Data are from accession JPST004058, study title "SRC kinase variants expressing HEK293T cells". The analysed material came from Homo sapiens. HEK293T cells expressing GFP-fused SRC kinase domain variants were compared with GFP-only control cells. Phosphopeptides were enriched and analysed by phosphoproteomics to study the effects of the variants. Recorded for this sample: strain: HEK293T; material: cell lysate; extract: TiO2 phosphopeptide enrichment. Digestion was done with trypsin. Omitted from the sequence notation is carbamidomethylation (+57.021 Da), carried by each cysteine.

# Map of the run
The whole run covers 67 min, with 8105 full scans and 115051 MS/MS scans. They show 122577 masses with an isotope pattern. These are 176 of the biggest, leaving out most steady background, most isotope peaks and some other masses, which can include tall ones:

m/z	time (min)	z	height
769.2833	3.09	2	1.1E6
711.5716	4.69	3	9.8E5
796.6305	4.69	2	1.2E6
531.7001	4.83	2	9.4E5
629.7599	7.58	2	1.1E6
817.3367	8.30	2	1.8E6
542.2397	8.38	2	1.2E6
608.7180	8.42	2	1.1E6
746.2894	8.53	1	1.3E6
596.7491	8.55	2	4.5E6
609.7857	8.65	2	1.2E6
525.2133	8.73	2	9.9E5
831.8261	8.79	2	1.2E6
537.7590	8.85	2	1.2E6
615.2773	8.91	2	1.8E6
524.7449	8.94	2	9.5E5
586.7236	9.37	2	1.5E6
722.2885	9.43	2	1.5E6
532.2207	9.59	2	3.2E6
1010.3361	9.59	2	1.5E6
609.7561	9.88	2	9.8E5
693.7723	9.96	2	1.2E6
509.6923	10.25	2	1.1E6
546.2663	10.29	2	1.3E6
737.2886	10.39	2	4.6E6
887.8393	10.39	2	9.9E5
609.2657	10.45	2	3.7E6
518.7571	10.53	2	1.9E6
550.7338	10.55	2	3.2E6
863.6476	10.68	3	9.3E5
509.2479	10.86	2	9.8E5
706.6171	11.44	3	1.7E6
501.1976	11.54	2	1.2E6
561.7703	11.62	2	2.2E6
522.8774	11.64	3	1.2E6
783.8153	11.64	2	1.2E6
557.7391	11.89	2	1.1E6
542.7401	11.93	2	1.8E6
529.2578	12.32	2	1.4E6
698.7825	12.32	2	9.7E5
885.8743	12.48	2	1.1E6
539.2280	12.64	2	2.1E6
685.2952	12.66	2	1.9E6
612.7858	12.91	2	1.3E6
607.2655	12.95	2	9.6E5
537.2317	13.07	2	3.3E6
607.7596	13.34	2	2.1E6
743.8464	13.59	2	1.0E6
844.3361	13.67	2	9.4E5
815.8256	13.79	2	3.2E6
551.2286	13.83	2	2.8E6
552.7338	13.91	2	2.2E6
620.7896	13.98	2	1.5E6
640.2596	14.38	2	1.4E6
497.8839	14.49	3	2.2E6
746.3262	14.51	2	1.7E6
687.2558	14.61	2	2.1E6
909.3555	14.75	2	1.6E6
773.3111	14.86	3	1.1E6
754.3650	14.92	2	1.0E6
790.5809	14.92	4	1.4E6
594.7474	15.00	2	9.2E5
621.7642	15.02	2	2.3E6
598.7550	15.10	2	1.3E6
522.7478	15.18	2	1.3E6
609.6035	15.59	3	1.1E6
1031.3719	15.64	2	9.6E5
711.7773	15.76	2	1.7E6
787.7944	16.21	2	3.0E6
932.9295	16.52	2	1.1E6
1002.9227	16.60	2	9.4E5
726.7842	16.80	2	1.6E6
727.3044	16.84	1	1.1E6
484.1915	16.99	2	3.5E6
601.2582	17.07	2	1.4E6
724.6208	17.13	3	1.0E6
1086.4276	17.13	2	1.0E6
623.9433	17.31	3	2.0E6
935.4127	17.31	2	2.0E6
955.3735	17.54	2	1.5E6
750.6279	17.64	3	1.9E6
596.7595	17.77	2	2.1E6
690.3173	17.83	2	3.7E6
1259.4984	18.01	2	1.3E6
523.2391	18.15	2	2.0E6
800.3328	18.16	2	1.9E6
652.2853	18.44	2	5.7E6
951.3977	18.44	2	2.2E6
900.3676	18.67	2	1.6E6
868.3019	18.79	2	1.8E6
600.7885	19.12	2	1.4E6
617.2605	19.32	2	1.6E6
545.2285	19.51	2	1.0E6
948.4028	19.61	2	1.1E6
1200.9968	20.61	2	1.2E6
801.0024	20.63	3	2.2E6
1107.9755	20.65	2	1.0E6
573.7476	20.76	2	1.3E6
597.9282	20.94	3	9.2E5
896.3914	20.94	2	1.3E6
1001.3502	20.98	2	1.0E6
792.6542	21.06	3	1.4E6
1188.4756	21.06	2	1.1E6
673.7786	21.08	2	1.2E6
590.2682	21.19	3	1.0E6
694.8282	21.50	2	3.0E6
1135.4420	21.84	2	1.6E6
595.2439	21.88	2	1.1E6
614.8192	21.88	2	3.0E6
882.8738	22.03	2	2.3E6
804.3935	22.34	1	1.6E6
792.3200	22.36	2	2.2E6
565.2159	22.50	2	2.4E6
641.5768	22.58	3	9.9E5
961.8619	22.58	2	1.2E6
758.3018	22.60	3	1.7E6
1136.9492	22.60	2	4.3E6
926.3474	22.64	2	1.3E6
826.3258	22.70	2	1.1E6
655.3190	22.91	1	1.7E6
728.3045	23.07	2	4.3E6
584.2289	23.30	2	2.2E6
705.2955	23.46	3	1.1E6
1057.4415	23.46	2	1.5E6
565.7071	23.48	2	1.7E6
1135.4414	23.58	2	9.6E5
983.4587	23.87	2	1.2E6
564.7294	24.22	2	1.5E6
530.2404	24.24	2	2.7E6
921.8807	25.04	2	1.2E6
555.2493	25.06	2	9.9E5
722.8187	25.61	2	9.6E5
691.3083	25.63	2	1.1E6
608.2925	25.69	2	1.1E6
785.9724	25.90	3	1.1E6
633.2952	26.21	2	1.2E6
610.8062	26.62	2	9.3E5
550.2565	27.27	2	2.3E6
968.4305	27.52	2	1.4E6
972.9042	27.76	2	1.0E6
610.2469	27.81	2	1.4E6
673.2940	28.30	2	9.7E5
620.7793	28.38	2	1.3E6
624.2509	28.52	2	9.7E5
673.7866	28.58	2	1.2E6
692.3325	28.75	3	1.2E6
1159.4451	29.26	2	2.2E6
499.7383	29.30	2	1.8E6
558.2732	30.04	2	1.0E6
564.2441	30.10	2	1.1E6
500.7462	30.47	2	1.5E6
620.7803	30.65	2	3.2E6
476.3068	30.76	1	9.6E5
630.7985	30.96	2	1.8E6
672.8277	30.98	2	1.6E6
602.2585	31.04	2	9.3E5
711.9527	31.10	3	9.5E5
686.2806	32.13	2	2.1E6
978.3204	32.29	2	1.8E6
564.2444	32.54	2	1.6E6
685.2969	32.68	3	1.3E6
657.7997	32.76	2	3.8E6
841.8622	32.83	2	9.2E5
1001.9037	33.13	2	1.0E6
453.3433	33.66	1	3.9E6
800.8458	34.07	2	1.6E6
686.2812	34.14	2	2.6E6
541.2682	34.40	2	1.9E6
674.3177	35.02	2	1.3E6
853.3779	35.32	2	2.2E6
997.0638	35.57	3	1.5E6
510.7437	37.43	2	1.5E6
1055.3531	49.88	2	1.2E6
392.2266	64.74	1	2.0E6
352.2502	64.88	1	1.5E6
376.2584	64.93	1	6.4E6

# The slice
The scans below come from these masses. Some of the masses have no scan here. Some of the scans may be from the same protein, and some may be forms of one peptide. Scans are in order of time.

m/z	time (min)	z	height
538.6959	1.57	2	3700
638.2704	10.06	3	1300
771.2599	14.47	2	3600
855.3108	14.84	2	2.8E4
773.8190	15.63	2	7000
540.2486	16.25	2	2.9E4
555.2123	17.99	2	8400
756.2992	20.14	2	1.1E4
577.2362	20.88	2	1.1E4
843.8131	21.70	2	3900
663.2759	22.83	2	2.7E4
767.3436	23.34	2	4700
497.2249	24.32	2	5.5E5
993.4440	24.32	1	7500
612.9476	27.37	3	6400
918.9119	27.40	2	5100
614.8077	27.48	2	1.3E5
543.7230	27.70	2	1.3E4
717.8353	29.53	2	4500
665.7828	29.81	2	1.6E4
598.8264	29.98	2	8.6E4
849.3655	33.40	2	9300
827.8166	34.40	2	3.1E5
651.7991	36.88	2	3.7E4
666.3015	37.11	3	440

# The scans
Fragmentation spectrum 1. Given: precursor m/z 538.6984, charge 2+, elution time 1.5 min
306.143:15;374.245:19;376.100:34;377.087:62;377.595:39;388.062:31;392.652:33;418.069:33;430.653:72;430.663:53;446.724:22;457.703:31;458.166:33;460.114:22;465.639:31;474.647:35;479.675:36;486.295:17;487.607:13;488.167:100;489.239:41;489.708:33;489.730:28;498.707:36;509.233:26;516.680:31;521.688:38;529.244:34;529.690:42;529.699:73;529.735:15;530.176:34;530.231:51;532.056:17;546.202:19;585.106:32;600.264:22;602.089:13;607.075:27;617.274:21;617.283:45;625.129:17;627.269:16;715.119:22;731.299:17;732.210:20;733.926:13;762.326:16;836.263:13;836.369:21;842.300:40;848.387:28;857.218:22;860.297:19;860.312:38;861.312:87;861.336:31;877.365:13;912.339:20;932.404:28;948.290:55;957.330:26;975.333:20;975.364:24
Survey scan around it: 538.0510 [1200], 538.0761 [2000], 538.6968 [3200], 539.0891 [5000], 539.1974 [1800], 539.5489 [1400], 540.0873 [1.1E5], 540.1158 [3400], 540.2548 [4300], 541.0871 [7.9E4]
Explained peaks: y3 at 374.245; y5++ at 430.663; b3 at 460.114; b6++ at 465.639; y6++ at 488.167; p-H3PO4++ at 489.708; p-H2O++ at 529.690; p-NH3++ at 530.176; y4-NH3 at 600.264; int(DY(+79.97)Y(+79.97)) at 602.089; y4 at 617.283; y5 at 860.312; y6-H2O at 957.330; y6 at 975.333
Proposed peptide: TDY(+79.97)Y(+79.97)ARK - firm
From: Large ribosomal subunit protein uL18 (RPL5, P46777)

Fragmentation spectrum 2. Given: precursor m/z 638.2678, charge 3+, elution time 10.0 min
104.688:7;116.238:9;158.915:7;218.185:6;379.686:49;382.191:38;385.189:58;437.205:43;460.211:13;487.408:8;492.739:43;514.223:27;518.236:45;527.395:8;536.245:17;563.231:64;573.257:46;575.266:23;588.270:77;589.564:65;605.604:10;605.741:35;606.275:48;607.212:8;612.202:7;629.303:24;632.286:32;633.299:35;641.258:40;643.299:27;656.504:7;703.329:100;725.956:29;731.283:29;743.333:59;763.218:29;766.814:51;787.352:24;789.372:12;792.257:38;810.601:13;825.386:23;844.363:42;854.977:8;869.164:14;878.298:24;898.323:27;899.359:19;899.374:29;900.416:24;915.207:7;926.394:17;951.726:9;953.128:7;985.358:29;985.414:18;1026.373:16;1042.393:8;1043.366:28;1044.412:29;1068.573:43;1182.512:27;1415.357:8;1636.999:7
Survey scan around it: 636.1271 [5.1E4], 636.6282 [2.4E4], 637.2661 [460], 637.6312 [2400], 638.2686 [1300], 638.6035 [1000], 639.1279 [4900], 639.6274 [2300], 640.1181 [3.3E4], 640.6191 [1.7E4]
Explained peaks: b5-H3PO4 at 514.223; y5 at 575.266; p-H3PO4+++ at 605.604; b12++ at 605.741; b5 at 612.202; y6 at 632.286; b13++ at 641.258; y7 at 703.329; y16-H3PO4++ at 743.333; b16++ at 766.814; b8 at 898.323; b18++ at 899.374; b9 at 985.358; b10 at 1042.393
Proposed peptide: KNSS(+79.97)DQSASGPAAGGHHQP - tentative / KNS(+79.97)SDQSASGPAAGGHHQP - speculative / KNSSDQS(+79.97)ASGPAAGGHHQP - speculative
From: Prospero homeobox protein 1 (PROX1, Q92786)

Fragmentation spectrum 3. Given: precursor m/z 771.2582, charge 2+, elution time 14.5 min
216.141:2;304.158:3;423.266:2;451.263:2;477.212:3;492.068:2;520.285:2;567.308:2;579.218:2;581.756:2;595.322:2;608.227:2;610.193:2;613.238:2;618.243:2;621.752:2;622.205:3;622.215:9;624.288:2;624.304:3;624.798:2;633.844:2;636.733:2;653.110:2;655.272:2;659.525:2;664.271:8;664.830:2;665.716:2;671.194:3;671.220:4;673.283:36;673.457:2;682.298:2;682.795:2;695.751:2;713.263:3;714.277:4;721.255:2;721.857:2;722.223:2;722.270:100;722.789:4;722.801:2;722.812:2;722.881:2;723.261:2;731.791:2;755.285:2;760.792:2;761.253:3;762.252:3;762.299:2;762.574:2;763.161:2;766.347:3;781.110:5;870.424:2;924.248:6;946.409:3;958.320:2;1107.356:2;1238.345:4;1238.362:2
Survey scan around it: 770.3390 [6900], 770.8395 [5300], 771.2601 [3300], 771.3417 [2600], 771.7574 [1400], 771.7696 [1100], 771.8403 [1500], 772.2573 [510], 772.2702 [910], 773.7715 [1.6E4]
Explained peaks: y2 at 304.158; a4 at 423.266; b4 at 451.263; b5-H3PO4 at 520.285; y11-H3PO4++ at 622.205; y12-H3PO4++ at 665.716; y11++ at 671.194; p-H3PO4++ at 722.270; p-H2O++ at 762.252; y8 at 924.248; b11 at 1238.345
Proposed peptide: ISHLS(+79.97)GS(+79.97)GS(+79.97)GDER - tentative
From: RNA-binding protein 15 (RBM15, Q96T37), if the peptide is right

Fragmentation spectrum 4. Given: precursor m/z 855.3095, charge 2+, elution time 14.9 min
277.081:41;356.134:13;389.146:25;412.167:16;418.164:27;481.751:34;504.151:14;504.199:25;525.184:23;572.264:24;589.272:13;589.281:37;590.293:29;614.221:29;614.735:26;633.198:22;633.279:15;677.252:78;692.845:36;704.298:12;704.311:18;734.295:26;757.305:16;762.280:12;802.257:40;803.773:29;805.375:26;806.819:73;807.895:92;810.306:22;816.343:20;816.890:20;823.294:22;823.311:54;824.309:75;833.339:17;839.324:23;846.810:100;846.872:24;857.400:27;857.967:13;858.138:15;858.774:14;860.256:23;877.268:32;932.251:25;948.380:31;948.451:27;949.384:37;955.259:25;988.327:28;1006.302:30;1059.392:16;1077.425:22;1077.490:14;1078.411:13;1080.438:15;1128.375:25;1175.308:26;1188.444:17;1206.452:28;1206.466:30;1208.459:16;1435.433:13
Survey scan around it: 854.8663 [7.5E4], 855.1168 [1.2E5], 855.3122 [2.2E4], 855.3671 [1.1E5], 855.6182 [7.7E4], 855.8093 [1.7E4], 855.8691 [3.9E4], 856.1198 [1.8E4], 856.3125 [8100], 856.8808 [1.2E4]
Explained peaks: b3 at 504.151; y4 at 589.272; b4 at 633.198; y10++ at 677.252; y5 at 704.298; p-CH4SO++ at 823.311; y6 at 833.339; b6 at 877.268; y7 at 948.380; y7 iso1 at 949.384; b7 at 1006.302; y8-H2O at 1059.392; y8 at 1077.425; b9-CH4SO at 1128.375; y9-H2O at 1188.444; y9 at 1206.452; b10 at 1435.433
Proposed peptide: Y(+79.97)LM(+15.99)EEDEDAY(+79.97)KK - firm
From: Large ribosomal subunit protein uL18 (RPL5, P46777)

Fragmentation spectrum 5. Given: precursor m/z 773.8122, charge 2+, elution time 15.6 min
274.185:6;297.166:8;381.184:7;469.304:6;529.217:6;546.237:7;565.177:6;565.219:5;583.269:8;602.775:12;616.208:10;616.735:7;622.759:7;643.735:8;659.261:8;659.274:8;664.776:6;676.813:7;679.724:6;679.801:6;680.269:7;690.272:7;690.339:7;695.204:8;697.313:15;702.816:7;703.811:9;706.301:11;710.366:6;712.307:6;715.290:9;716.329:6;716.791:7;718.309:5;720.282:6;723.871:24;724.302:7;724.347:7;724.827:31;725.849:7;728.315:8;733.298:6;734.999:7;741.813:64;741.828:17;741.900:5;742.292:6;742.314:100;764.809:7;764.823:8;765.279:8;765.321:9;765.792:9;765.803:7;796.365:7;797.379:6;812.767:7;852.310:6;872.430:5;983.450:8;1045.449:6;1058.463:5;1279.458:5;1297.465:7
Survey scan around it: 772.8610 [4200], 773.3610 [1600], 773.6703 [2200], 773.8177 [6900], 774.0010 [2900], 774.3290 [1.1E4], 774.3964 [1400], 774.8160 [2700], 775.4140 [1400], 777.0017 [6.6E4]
Explained peaks: y3 at 565.177; b5 at 583.269; b6-NH3 at 680.269; b6 at 697.313; p-H3PO4++ at 724.827; p-CH4SO++ at 741.813; p-H2O++ at 764.809; b7 at 796.365; y10-NH3 at 1279.458
Proposed peptide: HIM(+15.99)GQNVADY(+79.97)M(+15.99)R - good
From: Large ribosomal subunit protein uL18 (RPL5, P46777)

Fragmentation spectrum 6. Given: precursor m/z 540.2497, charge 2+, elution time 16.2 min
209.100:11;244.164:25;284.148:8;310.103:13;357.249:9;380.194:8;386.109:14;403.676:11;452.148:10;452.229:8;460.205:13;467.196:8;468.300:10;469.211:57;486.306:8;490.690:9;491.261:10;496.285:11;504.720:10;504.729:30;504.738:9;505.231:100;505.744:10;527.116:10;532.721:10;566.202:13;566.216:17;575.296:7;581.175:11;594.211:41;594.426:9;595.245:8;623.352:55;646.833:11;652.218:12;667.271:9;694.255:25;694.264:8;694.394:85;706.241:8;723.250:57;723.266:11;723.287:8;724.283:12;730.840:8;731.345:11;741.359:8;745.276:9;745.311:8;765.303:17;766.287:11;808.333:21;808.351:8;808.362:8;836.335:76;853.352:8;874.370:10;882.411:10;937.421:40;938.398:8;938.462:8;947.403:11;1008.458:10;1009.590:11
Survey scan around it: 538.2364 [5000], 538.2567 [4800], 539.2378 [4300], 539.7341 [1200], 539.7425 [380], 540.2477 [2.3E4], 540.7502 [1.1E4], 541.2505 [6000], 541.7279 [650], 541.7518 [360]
Explained peaks: y2 at 244.164; y3 at 357.249; int(HEL) at 380.194; b3 at 386.109; y7-H2O++ at 460.205; b8++ at 467.196; y7++ at 469.211; p-H3PO4++ at 491.261; y8++ at 504.729; a5 at 566.216; int(Y(+79.97)AHE) at 581.175; b5 at 594.211; y5 at 623.352; y6 at 694.394; b6 at 723.250; b7 at 836.335; y7 at 937.421; y8 at 1008.458
Proposed peptide: AAY(+79.97)AHELPK - firm
From: Large ribosomal subunit protein uL18 (RPL5, P46777)

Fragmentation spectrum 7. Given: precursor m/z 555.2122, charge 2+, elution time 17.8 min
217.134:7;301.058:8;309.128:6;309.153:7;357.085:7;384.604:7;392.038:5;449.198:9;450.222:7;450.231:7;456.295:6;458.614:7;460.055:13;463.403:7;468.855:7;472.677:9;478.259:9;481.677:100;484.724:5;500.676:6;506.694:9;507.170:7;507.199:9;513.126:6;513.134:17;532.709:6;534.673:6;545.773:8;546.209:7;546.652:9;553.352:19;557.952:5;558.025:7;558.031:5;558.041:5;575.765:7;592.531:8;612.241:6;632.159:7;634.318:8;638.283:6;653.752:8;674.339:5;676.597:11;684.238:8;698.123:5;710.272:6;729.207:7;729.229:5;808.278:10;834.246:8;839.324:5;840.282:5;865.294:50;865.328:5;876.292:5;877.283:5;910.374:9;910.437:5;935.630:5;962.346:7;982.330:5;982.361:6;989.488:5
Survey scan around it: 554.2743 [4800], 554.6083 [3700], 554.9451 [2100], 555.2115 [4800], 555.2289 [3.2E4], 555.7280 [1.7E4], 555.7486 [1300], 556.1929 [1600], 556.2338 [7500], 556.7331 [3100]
Explained peaks: a2 at 217.134; y4 at 450.222; y8-H2O++ at 472.677; y8++ at 481.677; int(PGY(+79.97)D) at 513.134; p-H2O++ at 546.209; int(PGY(+79.97)DSE) at 729.207; b6-H2O at 729.229; y6 at 808.278; y7 at 865.294; b7 at 876.292; y8 at 962.346
Proposed peptide: FPGY(+79.97)DSESK - firm
From: Large ribosomal subunit protein uL18 (RPL5, P46777)

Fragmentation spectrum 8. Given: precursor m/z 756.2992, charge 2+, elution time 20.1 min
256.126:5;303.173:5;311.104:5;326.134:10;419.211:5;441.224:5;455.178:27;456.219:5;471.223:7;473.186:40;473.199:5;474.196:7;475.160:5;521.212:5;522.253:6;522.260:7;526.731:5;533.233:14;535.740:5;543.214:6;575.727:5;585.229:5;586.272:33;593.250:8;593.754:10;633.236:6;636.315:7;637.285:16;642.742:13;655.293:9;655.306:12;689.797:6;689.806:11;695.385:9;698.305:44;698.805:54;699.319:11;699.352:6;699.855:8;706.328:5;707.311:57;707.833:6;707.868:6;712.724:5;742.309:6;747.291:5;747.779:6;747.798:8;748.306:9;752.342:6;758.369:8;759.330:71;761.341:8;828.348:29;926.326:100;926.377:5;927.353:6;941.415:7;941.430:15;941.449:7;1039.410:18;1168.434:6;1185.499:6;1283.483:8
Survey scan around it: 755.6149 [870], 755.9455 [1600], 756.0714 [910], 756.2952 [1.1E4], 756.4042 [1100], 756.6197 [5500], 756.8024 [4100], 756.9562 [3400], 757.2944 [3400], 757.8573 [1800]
Explained peaks: y2 at 303.173; b3-H2O at 326.134; b4-H2O at 455.178; y8-H3PO4++ at 471.223; b4 at 473.186; y4 at 533.233; y9-H3PO4++ at 535.740; y9-H2O++ at 575.727; b5 at 586.272; y10-H3PO4++ at 593.250; y10-H3PO4++ iso1 at 593.754; y10-H2O++ at 633.236; b6-H3PO4 at 655.293; p-H3PO4++ at 707.311; y6-NH3 at 742.309; p-H2O++ at 747.291; p-NH3++ at 747.779; p-H2O++ iso1 at 747.798; p-H2O++ iso2 at 748.306; b7-H3PO4 at 752.342; y6 at 759.330; y7-H3PO4 at 828.348; y7 at 926.326; y8-H3PO4 at 941.430; y8 at 1039.410; y9 at 1168.434; y10-H3PO4 at 1185.499; y10 at 1283.483
Proposed peptide: EVDEIS(+79.97)PEDDQR - firm
From: RNA-binding protein 15 (RBM15, Q96T37)

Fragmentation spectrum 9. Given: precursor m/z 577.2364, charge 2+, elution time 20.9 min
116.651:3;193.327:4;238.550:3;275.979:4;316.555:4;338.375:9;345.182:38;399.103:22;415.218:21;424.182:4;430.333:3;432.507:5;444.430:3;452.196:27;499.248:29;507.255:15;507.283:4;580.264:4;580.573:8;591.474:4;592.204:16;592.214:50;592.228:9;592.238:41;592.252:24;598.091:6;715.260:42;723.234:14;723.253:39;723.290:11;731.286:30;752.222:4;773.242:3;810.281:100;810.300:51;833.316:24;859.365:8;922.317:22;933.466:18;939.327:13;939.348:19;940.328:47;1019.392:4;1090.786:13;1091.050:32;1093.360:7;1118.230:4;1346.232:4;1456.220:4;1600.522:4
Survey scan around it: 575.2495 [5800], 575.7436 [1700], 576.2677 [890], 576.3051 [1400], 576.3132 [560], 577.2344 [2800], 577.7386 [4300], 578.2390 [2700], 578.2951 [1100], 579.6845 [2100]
Explained peaks: y4 at 592.214; y5 at 723.253; y6 at 810.281; y7-NH3 at 922.317; y7 at 939.327
Proposed peptide: TLESMSSY(+79.97)R - good
From: Bromodomain adjacent to zinc finger domain protein 2A (BAZ2A, Q9UIF9)

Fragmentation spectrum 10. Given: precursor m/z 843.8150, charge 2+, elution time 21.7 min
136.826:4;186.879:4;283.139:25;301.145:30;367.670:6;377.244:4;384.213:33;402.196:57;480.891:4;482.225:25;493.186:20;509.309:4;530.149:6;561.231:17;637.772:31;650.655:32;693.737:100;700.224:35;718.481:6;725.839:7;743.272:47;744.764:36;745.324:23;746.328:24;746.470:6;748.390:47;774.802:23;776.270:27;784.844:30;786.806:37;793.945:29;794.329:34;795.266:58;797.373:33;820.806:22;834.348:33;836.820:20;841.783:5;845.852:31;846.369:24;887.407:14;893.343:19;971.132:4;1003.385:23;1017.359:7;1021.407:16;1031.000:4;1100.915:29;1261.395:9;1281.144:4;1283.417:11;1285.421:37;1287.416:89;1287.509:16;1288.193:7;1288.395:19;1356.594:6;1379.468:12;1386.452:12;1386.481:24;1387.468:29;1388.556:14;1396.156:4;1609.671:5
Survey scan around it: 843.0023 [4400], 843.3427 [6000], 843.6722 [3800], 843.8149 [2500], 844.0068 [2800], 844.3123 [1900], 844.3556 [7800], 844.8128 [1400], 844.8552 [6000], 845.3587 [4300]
Explained peaks: b3-H2O at 283.139; b3 at 301.145; b4 at 402.196; b5-NH3 at 482.225; y10++ at 693.737; y11++ at 743.272; b7 at 745.324; y5 at 795.266; b9-H2O at 1003.385; b9 at 1021.407; y9 at 1285.421; y10 at 1386.452
Proposed peptide: NSVTPDMM(+15.99)EEM(+15.99)Y(+79.97)K - tentative / NSVTPDM(+15.99)MEEM(+15.99)Y(+79.97)K - tentative
From: Large ribosomal subunit protein uL18 (RPL5, P46777)

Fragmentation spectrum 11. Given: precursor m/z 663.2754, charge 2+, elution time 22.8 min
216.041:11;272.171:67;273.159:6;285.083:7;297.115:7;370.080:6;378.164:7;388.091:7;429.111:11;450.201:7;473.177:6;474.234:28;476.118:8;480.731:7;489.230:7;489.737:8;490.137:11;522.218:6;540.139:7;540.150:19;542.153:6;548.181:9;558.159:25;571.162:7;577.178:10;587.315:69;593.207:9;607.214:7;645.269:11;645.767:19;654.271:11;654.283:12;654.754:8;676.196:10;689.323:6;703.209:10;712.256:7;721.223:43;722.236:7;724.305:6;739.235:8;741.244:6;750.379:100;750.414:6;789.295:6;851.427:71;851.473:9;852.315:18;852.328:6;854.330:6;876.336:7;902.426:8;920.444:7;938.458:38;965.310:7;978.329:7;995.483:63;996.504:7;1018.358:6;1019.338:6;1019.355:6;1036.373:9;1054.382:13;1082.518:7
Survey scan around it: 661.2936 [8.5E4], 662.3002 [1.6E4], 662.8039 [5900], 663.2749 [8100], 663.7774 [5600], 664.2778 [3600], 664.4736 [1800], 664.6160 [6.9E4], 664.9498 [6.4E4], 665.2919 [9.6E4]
Explained peaks: a1 at 216.041; y2 at 272.171; b3-H2O at 370.080; b3 at 388.091; y4 at 474.234; y9-NH3++ at 489.737; b5-H2O at 558.159; y5 at 587.315; p-H2O++ at 654.271; p-NH3++ at 654.754; b6-H2O at 721.223; b6 at 739.235; y6 at 750.379; y7 at 851.427; b7 at 852.315; y8-H2O at 920.444; y8 at 938.458; y9 at 995.483; b9-H2O at 1036.373; b9 at 1054.382; y10 at 1082.518
Proposed peptide: Y(+79.97)SGSTYLSDPR - firm
From: PMS1 protein homolog 1 (PMS1, P54277)

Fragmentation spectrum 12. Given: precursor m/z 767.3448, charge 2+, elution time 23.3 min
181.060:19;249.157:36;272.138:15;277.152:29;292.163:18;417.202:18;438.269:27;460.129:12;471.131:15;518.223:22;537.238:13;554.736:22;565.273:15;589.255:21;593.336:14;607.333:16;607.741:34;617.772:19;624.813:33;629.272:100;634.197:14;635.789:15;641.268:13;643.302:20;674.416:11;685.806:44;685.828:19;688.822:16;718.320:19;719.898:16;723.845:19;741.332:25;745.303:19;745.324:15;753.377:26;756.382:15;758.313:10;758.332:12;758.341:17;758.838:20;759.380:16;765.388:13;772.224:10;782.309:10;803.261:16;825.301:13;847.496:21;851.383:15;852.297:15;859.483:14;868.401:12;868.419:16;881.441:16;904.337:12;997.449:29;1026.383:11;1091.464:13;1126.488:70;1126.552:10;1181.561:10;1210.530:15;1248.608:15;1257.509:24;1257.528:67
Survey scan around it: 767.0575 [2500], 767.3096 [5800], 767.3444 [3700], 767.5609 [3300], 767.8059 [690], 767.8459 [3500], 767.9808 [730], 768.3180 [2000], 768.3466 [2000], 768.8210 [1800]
Explained peaks: a2 at 249.157; b2 at 277.152; y3 at 438.269; b4 at 537.238; y9-H2O++ at 554.736; y10++ at 629.272; y11++ at 685.806; y6 at 753.377; p-H2O++ at 758.341; p-NH3++ at 758.838; y7-NH3 at 851.383; y7 at 868.401; y8 at 997.449; y9 at 1126.488; y10 at 1257.528
Proposed peptide: YLMEEDEDAYKK - firm
From: Large ribosomal subunit protein uL18 (RPL5, P46777)

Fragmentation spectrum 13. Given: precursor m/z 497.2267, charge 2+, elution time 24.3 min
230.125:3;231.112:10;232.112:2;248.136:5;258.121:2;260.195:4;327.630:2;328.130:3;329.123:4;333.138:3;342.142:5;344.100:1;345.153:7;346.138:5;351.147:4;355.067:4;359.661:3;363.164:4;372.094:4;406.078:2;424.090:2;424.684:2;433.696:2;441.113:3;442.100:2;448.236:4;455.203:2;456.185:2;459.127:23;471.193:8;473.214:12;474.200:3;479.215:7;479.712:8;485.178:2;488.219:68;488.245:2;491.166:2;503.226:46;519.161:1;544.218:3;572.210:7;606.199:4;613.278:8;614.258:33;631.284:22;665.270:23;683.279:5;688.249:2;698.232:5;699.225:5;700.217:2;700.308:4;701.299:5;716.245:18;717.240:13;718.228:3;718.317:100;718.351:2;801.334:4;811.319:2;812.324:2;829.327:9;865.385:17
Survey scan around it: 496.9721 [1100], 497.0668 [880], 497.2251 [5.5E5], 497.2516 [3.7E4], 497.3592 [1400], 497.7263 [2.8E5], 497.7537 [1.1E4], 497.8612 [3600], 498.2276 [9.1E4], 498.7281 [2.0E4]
Explained peaks: a2 at 248.136; b2-H2O at 258.121; y2 at 260.195; int(QY(+79.97)-CO) at 344.100; b3-H2O at 345.153; b3-NH3 at 346.138; y5-NH3++ at 351.147; y5++ at 359.661; b3 at 363.164; int(QY(+79.97)) at 372.094; y6-NH3++ at 424.684; int(SQY(+79.97)-H2O) at 441.113; p-H3PO4++ at 448.236; int(SQY(+79.97)) at 459.127; b4-H2O at 473.214; b4-NH3 at 474.200; int(QY(+79.97)I) at 485.178; p-H2O++ at 488.219; y3 at 503.226; int(SQY(+79.97)I) at 572.210; int(FSQY(+79.97)) at 606.199; y4-H2O at 613.278; y4-NH3 at 614.258; y4 at 631.284; y5-H2O at 700.308; b5-H2O at 716.245; y5 at 718.317; b6-H2O at 829.327; y6 at 865.385
Proposed peptide: QFSQY(+79.97)IK - firm
From: Large ribosomal subunit protein uL18 (RPL5, P46777)

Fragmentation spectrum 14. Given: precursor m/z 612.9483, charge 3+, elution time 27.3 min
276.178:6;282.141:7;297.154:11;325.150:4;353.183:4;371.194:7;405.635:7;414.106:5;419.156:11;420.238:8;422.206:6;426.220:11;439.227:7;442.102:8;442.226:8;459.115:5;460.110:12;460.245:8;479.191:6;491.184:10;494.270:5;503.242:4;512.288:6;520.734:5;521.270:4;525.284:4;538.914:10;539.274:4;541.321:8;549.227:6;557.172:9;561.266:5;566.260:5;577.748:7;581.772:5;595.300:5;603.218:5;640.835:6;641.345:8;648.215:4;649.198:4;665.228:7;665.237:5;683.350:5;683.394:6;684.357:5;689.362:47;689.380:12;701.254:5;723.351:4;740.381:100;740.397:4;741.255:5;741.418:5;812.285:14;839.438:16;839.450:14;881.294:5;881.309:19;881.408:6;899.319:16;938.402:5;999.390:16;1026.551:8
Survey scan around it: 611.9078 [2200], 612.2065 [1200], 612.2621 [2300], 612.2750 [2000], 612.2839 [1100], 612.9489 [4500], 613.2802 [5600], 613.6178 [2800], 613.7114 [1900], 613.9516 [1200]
Explained peaks: int(PPSA) at 353.183; y4 at 426.220; b3-H2O at 442.102; int(PSASV) at 442.226; b3 at 460.110; y5 at 525.284; b4 at 557.172; y6-NH3 at 595.300; y14++ at 640.835; y7 at 683.350; y15++ at 689.362; y8-NH3 at 723.351; y8 at 740.381; b6 at 741.255; b7 at 812.285; y9 at 839.450; b8-H2O at 881.309; b8 at 899.319
Proposed peptide: DTY(+79.97)PPSASVVGASVGGHR - firm
From: RNA-binding protein 15 (RBM15, Q96T37)

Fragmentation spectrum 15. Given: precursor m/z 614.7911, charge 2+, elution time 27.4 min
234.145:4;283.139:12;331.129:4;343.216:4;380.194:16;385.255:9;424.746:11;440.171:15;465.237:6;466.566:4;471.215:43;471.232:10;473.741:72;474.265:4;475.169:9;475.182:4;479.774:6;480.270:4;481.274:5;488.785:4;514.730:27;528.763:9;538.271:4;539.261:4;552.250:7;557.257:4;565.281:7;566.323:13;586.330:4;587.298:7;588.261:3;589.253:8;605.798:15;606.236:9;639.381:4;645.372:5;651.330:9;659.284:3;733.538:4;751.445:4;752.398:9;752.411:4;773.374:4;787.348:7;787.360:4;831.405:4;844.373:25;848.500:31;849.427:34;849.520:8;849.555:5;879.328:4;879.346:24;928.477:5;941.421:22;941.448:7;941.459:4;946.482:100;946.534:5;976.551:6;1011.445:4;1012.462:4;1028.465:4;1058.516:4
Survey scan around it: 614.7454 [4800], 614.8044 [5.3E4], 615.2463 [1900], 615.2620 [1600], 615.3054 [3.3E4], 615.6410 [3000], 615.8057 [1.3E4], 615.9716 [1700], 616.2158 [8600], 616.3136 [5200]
Explained peaks: int(PGGA) at 283.139; y9++ at 471.215; y3 at 475.169; y10++ at 514.730; y4 at 588.261; y5 at 659.284; y7 at 787.348; y8 at 844.373; y9 at 941.421; y10 at 1028.465
Proposed peptide: SLSPGGAALGY(+79.97)R - firm
From: RNA-binding protein 15 (RBM15, Q96T37)

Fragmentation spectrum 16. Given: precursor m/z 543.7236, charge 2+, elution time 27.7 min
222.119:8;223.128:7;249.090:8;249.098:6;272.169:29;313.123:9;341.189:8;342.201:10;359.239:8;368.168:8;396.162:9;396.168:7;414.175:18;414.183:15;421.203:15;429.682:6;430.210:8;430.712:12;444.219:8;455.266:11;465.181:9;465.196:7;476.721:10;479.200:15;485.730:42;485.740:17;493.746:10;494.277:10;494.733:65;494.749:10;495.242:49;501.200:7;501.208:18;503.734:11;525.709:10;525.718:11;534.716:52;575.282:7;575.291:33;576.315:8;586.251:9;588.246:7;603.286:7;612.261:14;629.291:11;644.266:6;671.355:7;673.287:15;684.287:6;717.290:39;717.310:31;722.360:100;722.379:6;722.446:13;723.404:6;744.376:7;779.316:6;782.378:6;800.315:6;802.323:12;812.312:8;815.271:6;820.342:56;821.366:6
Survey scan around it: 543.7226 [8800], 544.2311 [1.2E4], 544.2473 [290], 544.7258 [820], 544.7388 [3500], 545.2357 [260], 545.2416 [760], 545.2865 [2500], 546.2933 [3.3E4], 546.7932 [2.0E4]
Explained peaks: b2-H2O at 249.098; y2 at 272.169; y3-H3PO4 at 341.189; b3-H2O at 396.168; b3 at 414.175; y7-H3PO4++ at 430.210; y7++ at 479.200; p-H3PO4++ at 494.733; b4 at 501.208; p-H2O++ at 534.716; y5-H3PO4 at 575.291; b6-H3PO4 at 717.290; y6-H3PO4 at 722.360; y6-H2O at 802.323; b6 at 815.271; y6 at 820.342
Proposed peptide: EHFSFS(+79.97)PR - firm
From: Bromodomain adjacent to zinc finger domain protein 2A (BAZ2A, Q9UIF9)

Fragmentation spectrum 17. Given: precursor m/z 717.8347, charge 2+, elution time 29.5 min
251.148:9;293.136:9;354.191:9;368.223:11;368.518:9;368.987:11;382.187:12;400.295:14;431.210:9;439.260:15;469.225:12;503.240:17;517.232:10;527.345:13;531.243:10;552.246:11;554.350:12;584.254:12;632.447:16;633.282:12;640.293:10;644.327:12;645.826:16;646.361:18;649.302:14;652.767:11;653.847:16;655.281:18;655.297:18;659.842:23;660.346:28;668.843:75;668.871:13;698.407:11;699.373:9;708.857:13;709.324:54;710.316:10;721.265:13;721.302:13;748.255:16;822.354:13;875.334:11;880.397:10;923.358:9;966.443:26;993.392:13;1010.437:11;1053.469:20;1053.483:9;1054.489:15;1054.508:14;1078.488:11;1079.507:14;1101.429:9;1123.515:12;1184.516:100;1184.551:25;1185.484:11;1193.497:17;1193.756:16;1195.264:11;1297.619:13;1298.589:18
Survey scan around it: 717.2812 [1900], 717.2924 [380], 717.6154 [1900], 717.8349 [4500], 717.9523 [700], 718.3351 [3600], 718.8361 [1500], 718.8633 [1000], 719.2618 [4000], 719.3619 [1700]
Explained peaks: b2 at 251.148; a3 at 354.191; b3 at 382.187; y3 at 469.225; y4 at 584.254; y11-H2O++ at 640.293; y11++ at 649.302; y5 at 655.281; p-NH3++ at 709.324; b9 at 966.443; y9 at 1053.483; y10 at 1184.516; y11 at 1297.619
Proposed peptide: HIMGQNVADYMR - firm
From: Large ribosomal subunit protein uL18 (RPL5, P46777)

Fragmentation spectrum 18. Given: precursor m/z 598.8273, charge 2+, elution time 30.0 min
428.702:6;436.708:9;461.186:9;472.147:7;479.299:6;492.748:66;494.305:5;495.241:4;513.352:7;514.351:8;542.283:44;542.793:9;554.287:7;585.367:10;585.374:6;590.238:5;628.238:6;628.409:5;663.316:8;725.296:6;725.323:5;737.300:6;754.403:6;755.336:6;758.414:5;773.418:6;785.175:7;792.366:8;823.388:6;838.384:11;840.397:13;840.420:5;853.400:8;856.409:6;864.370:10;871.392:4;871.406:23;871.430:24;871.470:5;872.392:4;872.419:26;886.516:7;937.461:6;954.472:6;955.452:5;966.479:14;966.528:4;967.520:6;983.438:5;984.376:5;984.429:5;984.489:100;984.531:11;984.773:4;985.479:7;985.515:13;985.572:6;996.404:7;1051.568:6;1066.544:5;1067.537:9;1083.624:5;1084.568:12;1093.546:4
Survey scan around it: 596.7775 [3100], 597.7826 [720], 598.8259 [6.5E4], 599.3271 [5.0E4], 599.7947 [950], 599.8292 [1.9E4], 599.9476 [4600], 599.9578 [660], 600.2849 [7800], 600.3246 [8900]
Explained peaks: int(LY(+79.97)D) at 472.147; y7++ at 492.748; y4 at 513.352; y8++ at 542.283; b6 at 840.397; y6-H2O at 853.400; y6 at 871.406; b7 at 937.461; y7-H2O at 966.479; y7 at 984.489
Proposed peptide: LVLY(+79.97)DRPLK - firm
From: RNA-binding protein 15 (RBM15, Q96T37)

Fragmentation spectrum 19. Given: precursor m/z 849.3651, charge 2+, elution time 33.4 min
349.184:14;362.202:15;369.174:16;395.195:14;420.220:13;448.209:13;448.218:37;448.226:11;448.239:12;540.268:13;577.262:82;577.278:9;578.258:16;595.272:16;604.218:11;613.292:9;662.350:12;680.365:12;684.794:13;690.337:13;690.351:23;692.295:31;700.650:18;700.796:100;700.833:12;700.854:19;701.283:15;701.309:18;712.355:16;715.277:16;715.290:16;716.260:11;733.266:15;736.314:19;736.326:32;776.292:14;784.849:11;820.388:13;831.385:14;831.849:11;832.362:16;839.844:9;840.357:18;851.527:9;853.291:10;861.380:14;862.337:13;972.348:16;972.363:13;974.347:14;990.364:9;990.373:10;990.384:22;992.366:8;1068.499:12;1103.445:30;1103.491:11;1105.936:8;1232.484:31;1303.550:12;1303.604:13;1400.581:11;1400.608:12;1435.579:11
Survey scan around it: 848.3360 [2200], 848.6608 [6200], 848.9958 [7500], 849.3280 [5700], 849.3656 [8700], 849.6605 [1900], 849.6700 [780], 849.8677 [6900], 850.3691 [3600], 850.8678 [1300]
Explained peaks: int(APAE) at 369.174; b4 at 395.195; b5-H2O at 448.218; int(PAEIE) at 540.268; b6-H2O at 577.262; b6 at 595.272; y3 at 604.218; b7-H2O at 690.351; y10-NH3++ at 692.295; y10++ at 700.796; y4 at 733.266; y11++ at 736.314; y12++ at 784.849; p-H2O++ at 840.357; y6-H2O at 972.363; y6 at 990.373; y7 at 1103.445; y8 at 1232.484; y9 at 1303.550; y10 at 1400.581
Proposed peptide: EPAPAEIEQEY(+79.97)WR - firm
From: Protein Jumonji (JARID2, Q92833)

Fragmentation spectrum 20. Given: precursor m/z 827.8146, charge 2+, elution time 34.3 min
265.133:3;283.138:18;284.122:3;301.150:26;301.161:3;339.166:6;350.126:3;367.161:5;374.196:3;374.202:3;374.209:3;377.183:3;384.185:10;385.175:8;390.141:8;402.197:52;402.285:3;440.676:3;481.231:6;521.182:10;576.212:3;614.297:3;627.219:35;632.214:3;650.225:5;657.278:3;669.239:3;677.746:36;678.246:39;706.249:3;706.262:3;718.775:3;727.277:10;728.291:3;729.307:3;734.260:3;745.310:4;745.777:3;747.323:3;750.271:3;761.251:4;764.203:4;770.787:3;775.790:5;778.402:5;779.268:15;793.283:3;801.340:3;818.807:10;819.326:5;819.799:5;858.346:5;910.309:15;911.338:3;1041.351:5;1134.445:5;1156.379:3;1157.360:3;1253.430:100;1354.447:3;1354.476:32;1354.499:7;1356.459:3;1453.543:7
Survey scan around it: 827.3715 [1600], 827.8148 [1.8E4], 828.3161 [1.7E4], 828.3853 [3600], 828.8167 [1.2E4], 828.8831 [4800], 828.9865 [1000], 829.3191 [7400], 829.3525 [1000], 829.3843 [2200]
Explained peaks: b3-H2O at 283.138; b3-NH3 at 284.122; b3 at 301.150; a4 at 374.202; b4-H2O at 384.185; b4-NH3 at 385.175; y2 at 390.141; b4 at 402.197; y3 at 521.182; y9++ at 627.219; y4-H2O at 632.214; y4 at 650.225; y10++ at 677.746; y10++ iso1 at 678.246; y11++ at 727.277; b7-NH3 at 728.291; b7 at 745.310; y5-H2O at 761.251; y12++ at 770.787; y5 at 779.268; p-H2O++ at 818.807; b8-H2O at 858.346; y6 at 910.309; y7 at 1041.351; b10 at 1134.445; y8 at 1156.379; y9 at 1253.430; y10 at 1354.476; y11 at 1453.543
Proposed peptide: NSVTPDMMEEMY(+79.97)K - firm
From: Large ribosomal subunit protein uL18 (RPL5, P46777)

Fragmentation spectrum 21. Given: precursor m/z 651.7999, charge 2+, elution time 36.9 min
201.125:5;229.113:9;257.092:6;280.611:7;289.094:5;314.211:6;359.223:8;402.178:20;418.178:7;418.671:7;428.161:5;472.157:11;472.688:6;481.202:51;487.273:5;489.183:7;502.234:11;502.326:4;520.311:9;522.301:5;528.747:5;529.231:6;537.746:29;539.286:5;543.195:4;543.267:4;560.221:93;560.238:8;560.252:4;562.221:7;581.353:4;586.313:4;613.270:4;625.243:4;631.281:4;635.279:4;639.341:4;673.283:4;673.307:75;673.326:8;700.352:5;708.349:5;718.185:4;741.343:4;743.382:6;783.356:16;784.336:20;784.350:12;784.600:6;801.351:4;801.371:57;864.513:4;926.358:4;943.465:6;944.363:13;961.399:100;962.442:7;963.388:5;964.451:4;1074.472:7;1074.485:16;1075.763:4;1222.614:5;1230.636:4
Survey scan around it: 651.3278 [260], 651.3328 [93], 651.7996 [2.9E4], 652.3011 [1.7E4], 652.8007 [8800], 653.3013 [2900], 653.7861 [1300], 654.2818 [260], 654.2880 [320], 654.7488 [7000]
Explained peaks: a2 at 201.125; int(CQ) at 289.094; a3 at 314.211; int(ICQ) at 402.178; int(IAY(+79.97)) at 428.161; y3-NH3 at 472.157; y7-NH3++ at 472.688; y7++ at 481.202; y3 at 489.183; b4 at 502.234; y8-NH3++ at 529.231; y8++ at 537.746; y4-NH3 at 543.195; y4 at 560.221; b5-NH3 at 613.270; y5 at 673.307; b6 at 743.382; y6-NH3 at 784.336; y6 at 801.371; y7-NH3 at 944.363; y7 at 961.399; y8 at 1074.485
Proposed peptide: DIICQIAY(+79.97)AR - firm
From: Large ribosomal subunit protein uL18 (RPL5, P46777)

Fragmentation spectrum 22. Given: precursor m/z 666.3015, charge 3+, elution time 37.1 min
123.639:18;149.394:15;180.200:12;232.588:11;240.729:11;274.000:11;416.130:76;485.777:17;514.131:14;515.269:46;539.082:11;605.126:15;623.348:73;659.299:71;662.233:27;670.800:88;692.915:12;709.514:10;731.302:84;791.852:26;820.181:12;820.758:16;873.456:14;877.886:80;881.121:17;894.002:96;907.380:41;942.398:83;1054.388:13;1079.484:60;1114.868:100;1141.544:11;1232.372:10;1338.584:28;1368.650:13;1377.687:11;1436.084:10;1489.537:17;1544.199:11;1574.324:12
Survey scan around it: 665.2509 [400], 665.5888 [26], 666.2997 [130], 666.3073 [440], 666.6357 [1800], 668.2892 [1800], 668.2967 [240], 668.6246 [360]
Explained peaks: y5 at 623.348; b6 at 659.299; y13++ at 791.852; y15++ at 877.886; y16++ at 942.398; y9 at 1079.484; y11 at 1338.584
Proposed peptide: IEGDMIVCAAY(+79.97)AHELPK - good
From: Large ribosomal subunit protein uL18 (RPL5, P46777)

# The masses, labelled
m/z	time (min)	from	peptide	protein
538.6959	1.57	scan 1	TDY(+79.97)Y(+79.97)ARK	RPL5
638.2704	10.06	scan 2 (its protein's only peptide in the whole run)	KNSS(+79.97)DQSASGPAAGGHHQP (site uncertain)	PROX1 (rests on one peptide)
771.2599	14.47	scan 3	ISHLS(+79.97)GS(+79.97)GS(+79.97)GDER (uncertain)	RBM15, if the peptide is right
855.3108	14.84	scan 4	Y(+79.97)LM(+15.99)EEDEDAY(+79.97)KK	RPL5
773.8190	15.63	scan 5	HIM(+15.99)GQNVADY(+79.97)M(+15.99)R	RPL5
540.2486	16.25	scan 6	AAY(+79.97)AHELPK	RPL5
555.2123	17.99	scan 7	FPGY(+79.97)DSESK	RPL5
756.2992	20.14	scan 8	EVDEIS(+79.97)PEDDQR	RBM15
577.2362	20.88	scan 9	TLESMSSY(+79.97)R	BAZ2A
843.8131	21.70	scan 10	NSVTPDMM(+15.99)EEM(+15.99)Y(+79.97)K (site uncertain)	RPL5
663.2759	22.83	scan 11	Y(+79.97)SGSTYLSDPR	PMS1
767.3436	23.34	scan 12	YLMEEDEDAYKK	RPL5
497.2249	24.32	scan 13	QFSQY(+79.97)IK	RPL5
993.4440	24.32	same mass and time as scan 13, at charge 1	QFSQY(+79.97)IK	RPL5
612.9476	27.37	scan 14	DTY(+79.97)PPSASVVGASVGGHR	RBM15
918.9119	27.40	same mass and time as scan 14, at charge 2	DTY(+79.97)PPSASVVGASVGGHR	RBM15
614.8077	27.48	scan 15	SLSPGGAALGY(+79.97)R	RBM15
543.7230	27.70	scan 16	EHFSFS(+79.97)PR	BAZ2A
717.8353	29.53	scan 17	HIMGQNVADYMR	RPL5
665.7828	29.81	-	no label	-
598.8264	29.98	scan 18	LVLY(+79.97)DRPLK	RBM15
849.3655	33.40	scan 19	EPAPAEIEQEY(+79.97)WR	JARID2
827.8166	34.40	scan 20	NSVTPDMMEEMY(+79.97)K	RPL5
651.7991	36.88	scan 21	DIICQIAY(+79.97)AR	RPL5
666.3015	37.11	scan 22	IEGDMIVCAAY(+79.97)AHELPK	RPL5

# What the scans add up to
- Scans 1, 4, 5, 6, 7, 10, 12, 13, 17, 20, 21 and 22: 9 peptides of Large ribosomal subunit protein uL18 (RPL5, P46777). These scans cover residues 28-34, 59-85, 180-188 and 198-241 of its 297 residues.
- Scans 8, 14, 15 and 18: 4 peptides of RNA-binding protein 15 (RBM15, Q96T37). These scans cover residues 238-246, 264-281, 292-303 and 360-371 of its 977 residues. Scan 3 may belong here too.
- Scans 9 and 16: 2 peptides of Bromodomain adjacent to zinc finger domain protein 2A (BAZ2A, Q9UIF9). These scans cover residues 608-615 and 995-1003 of its 1905 residues.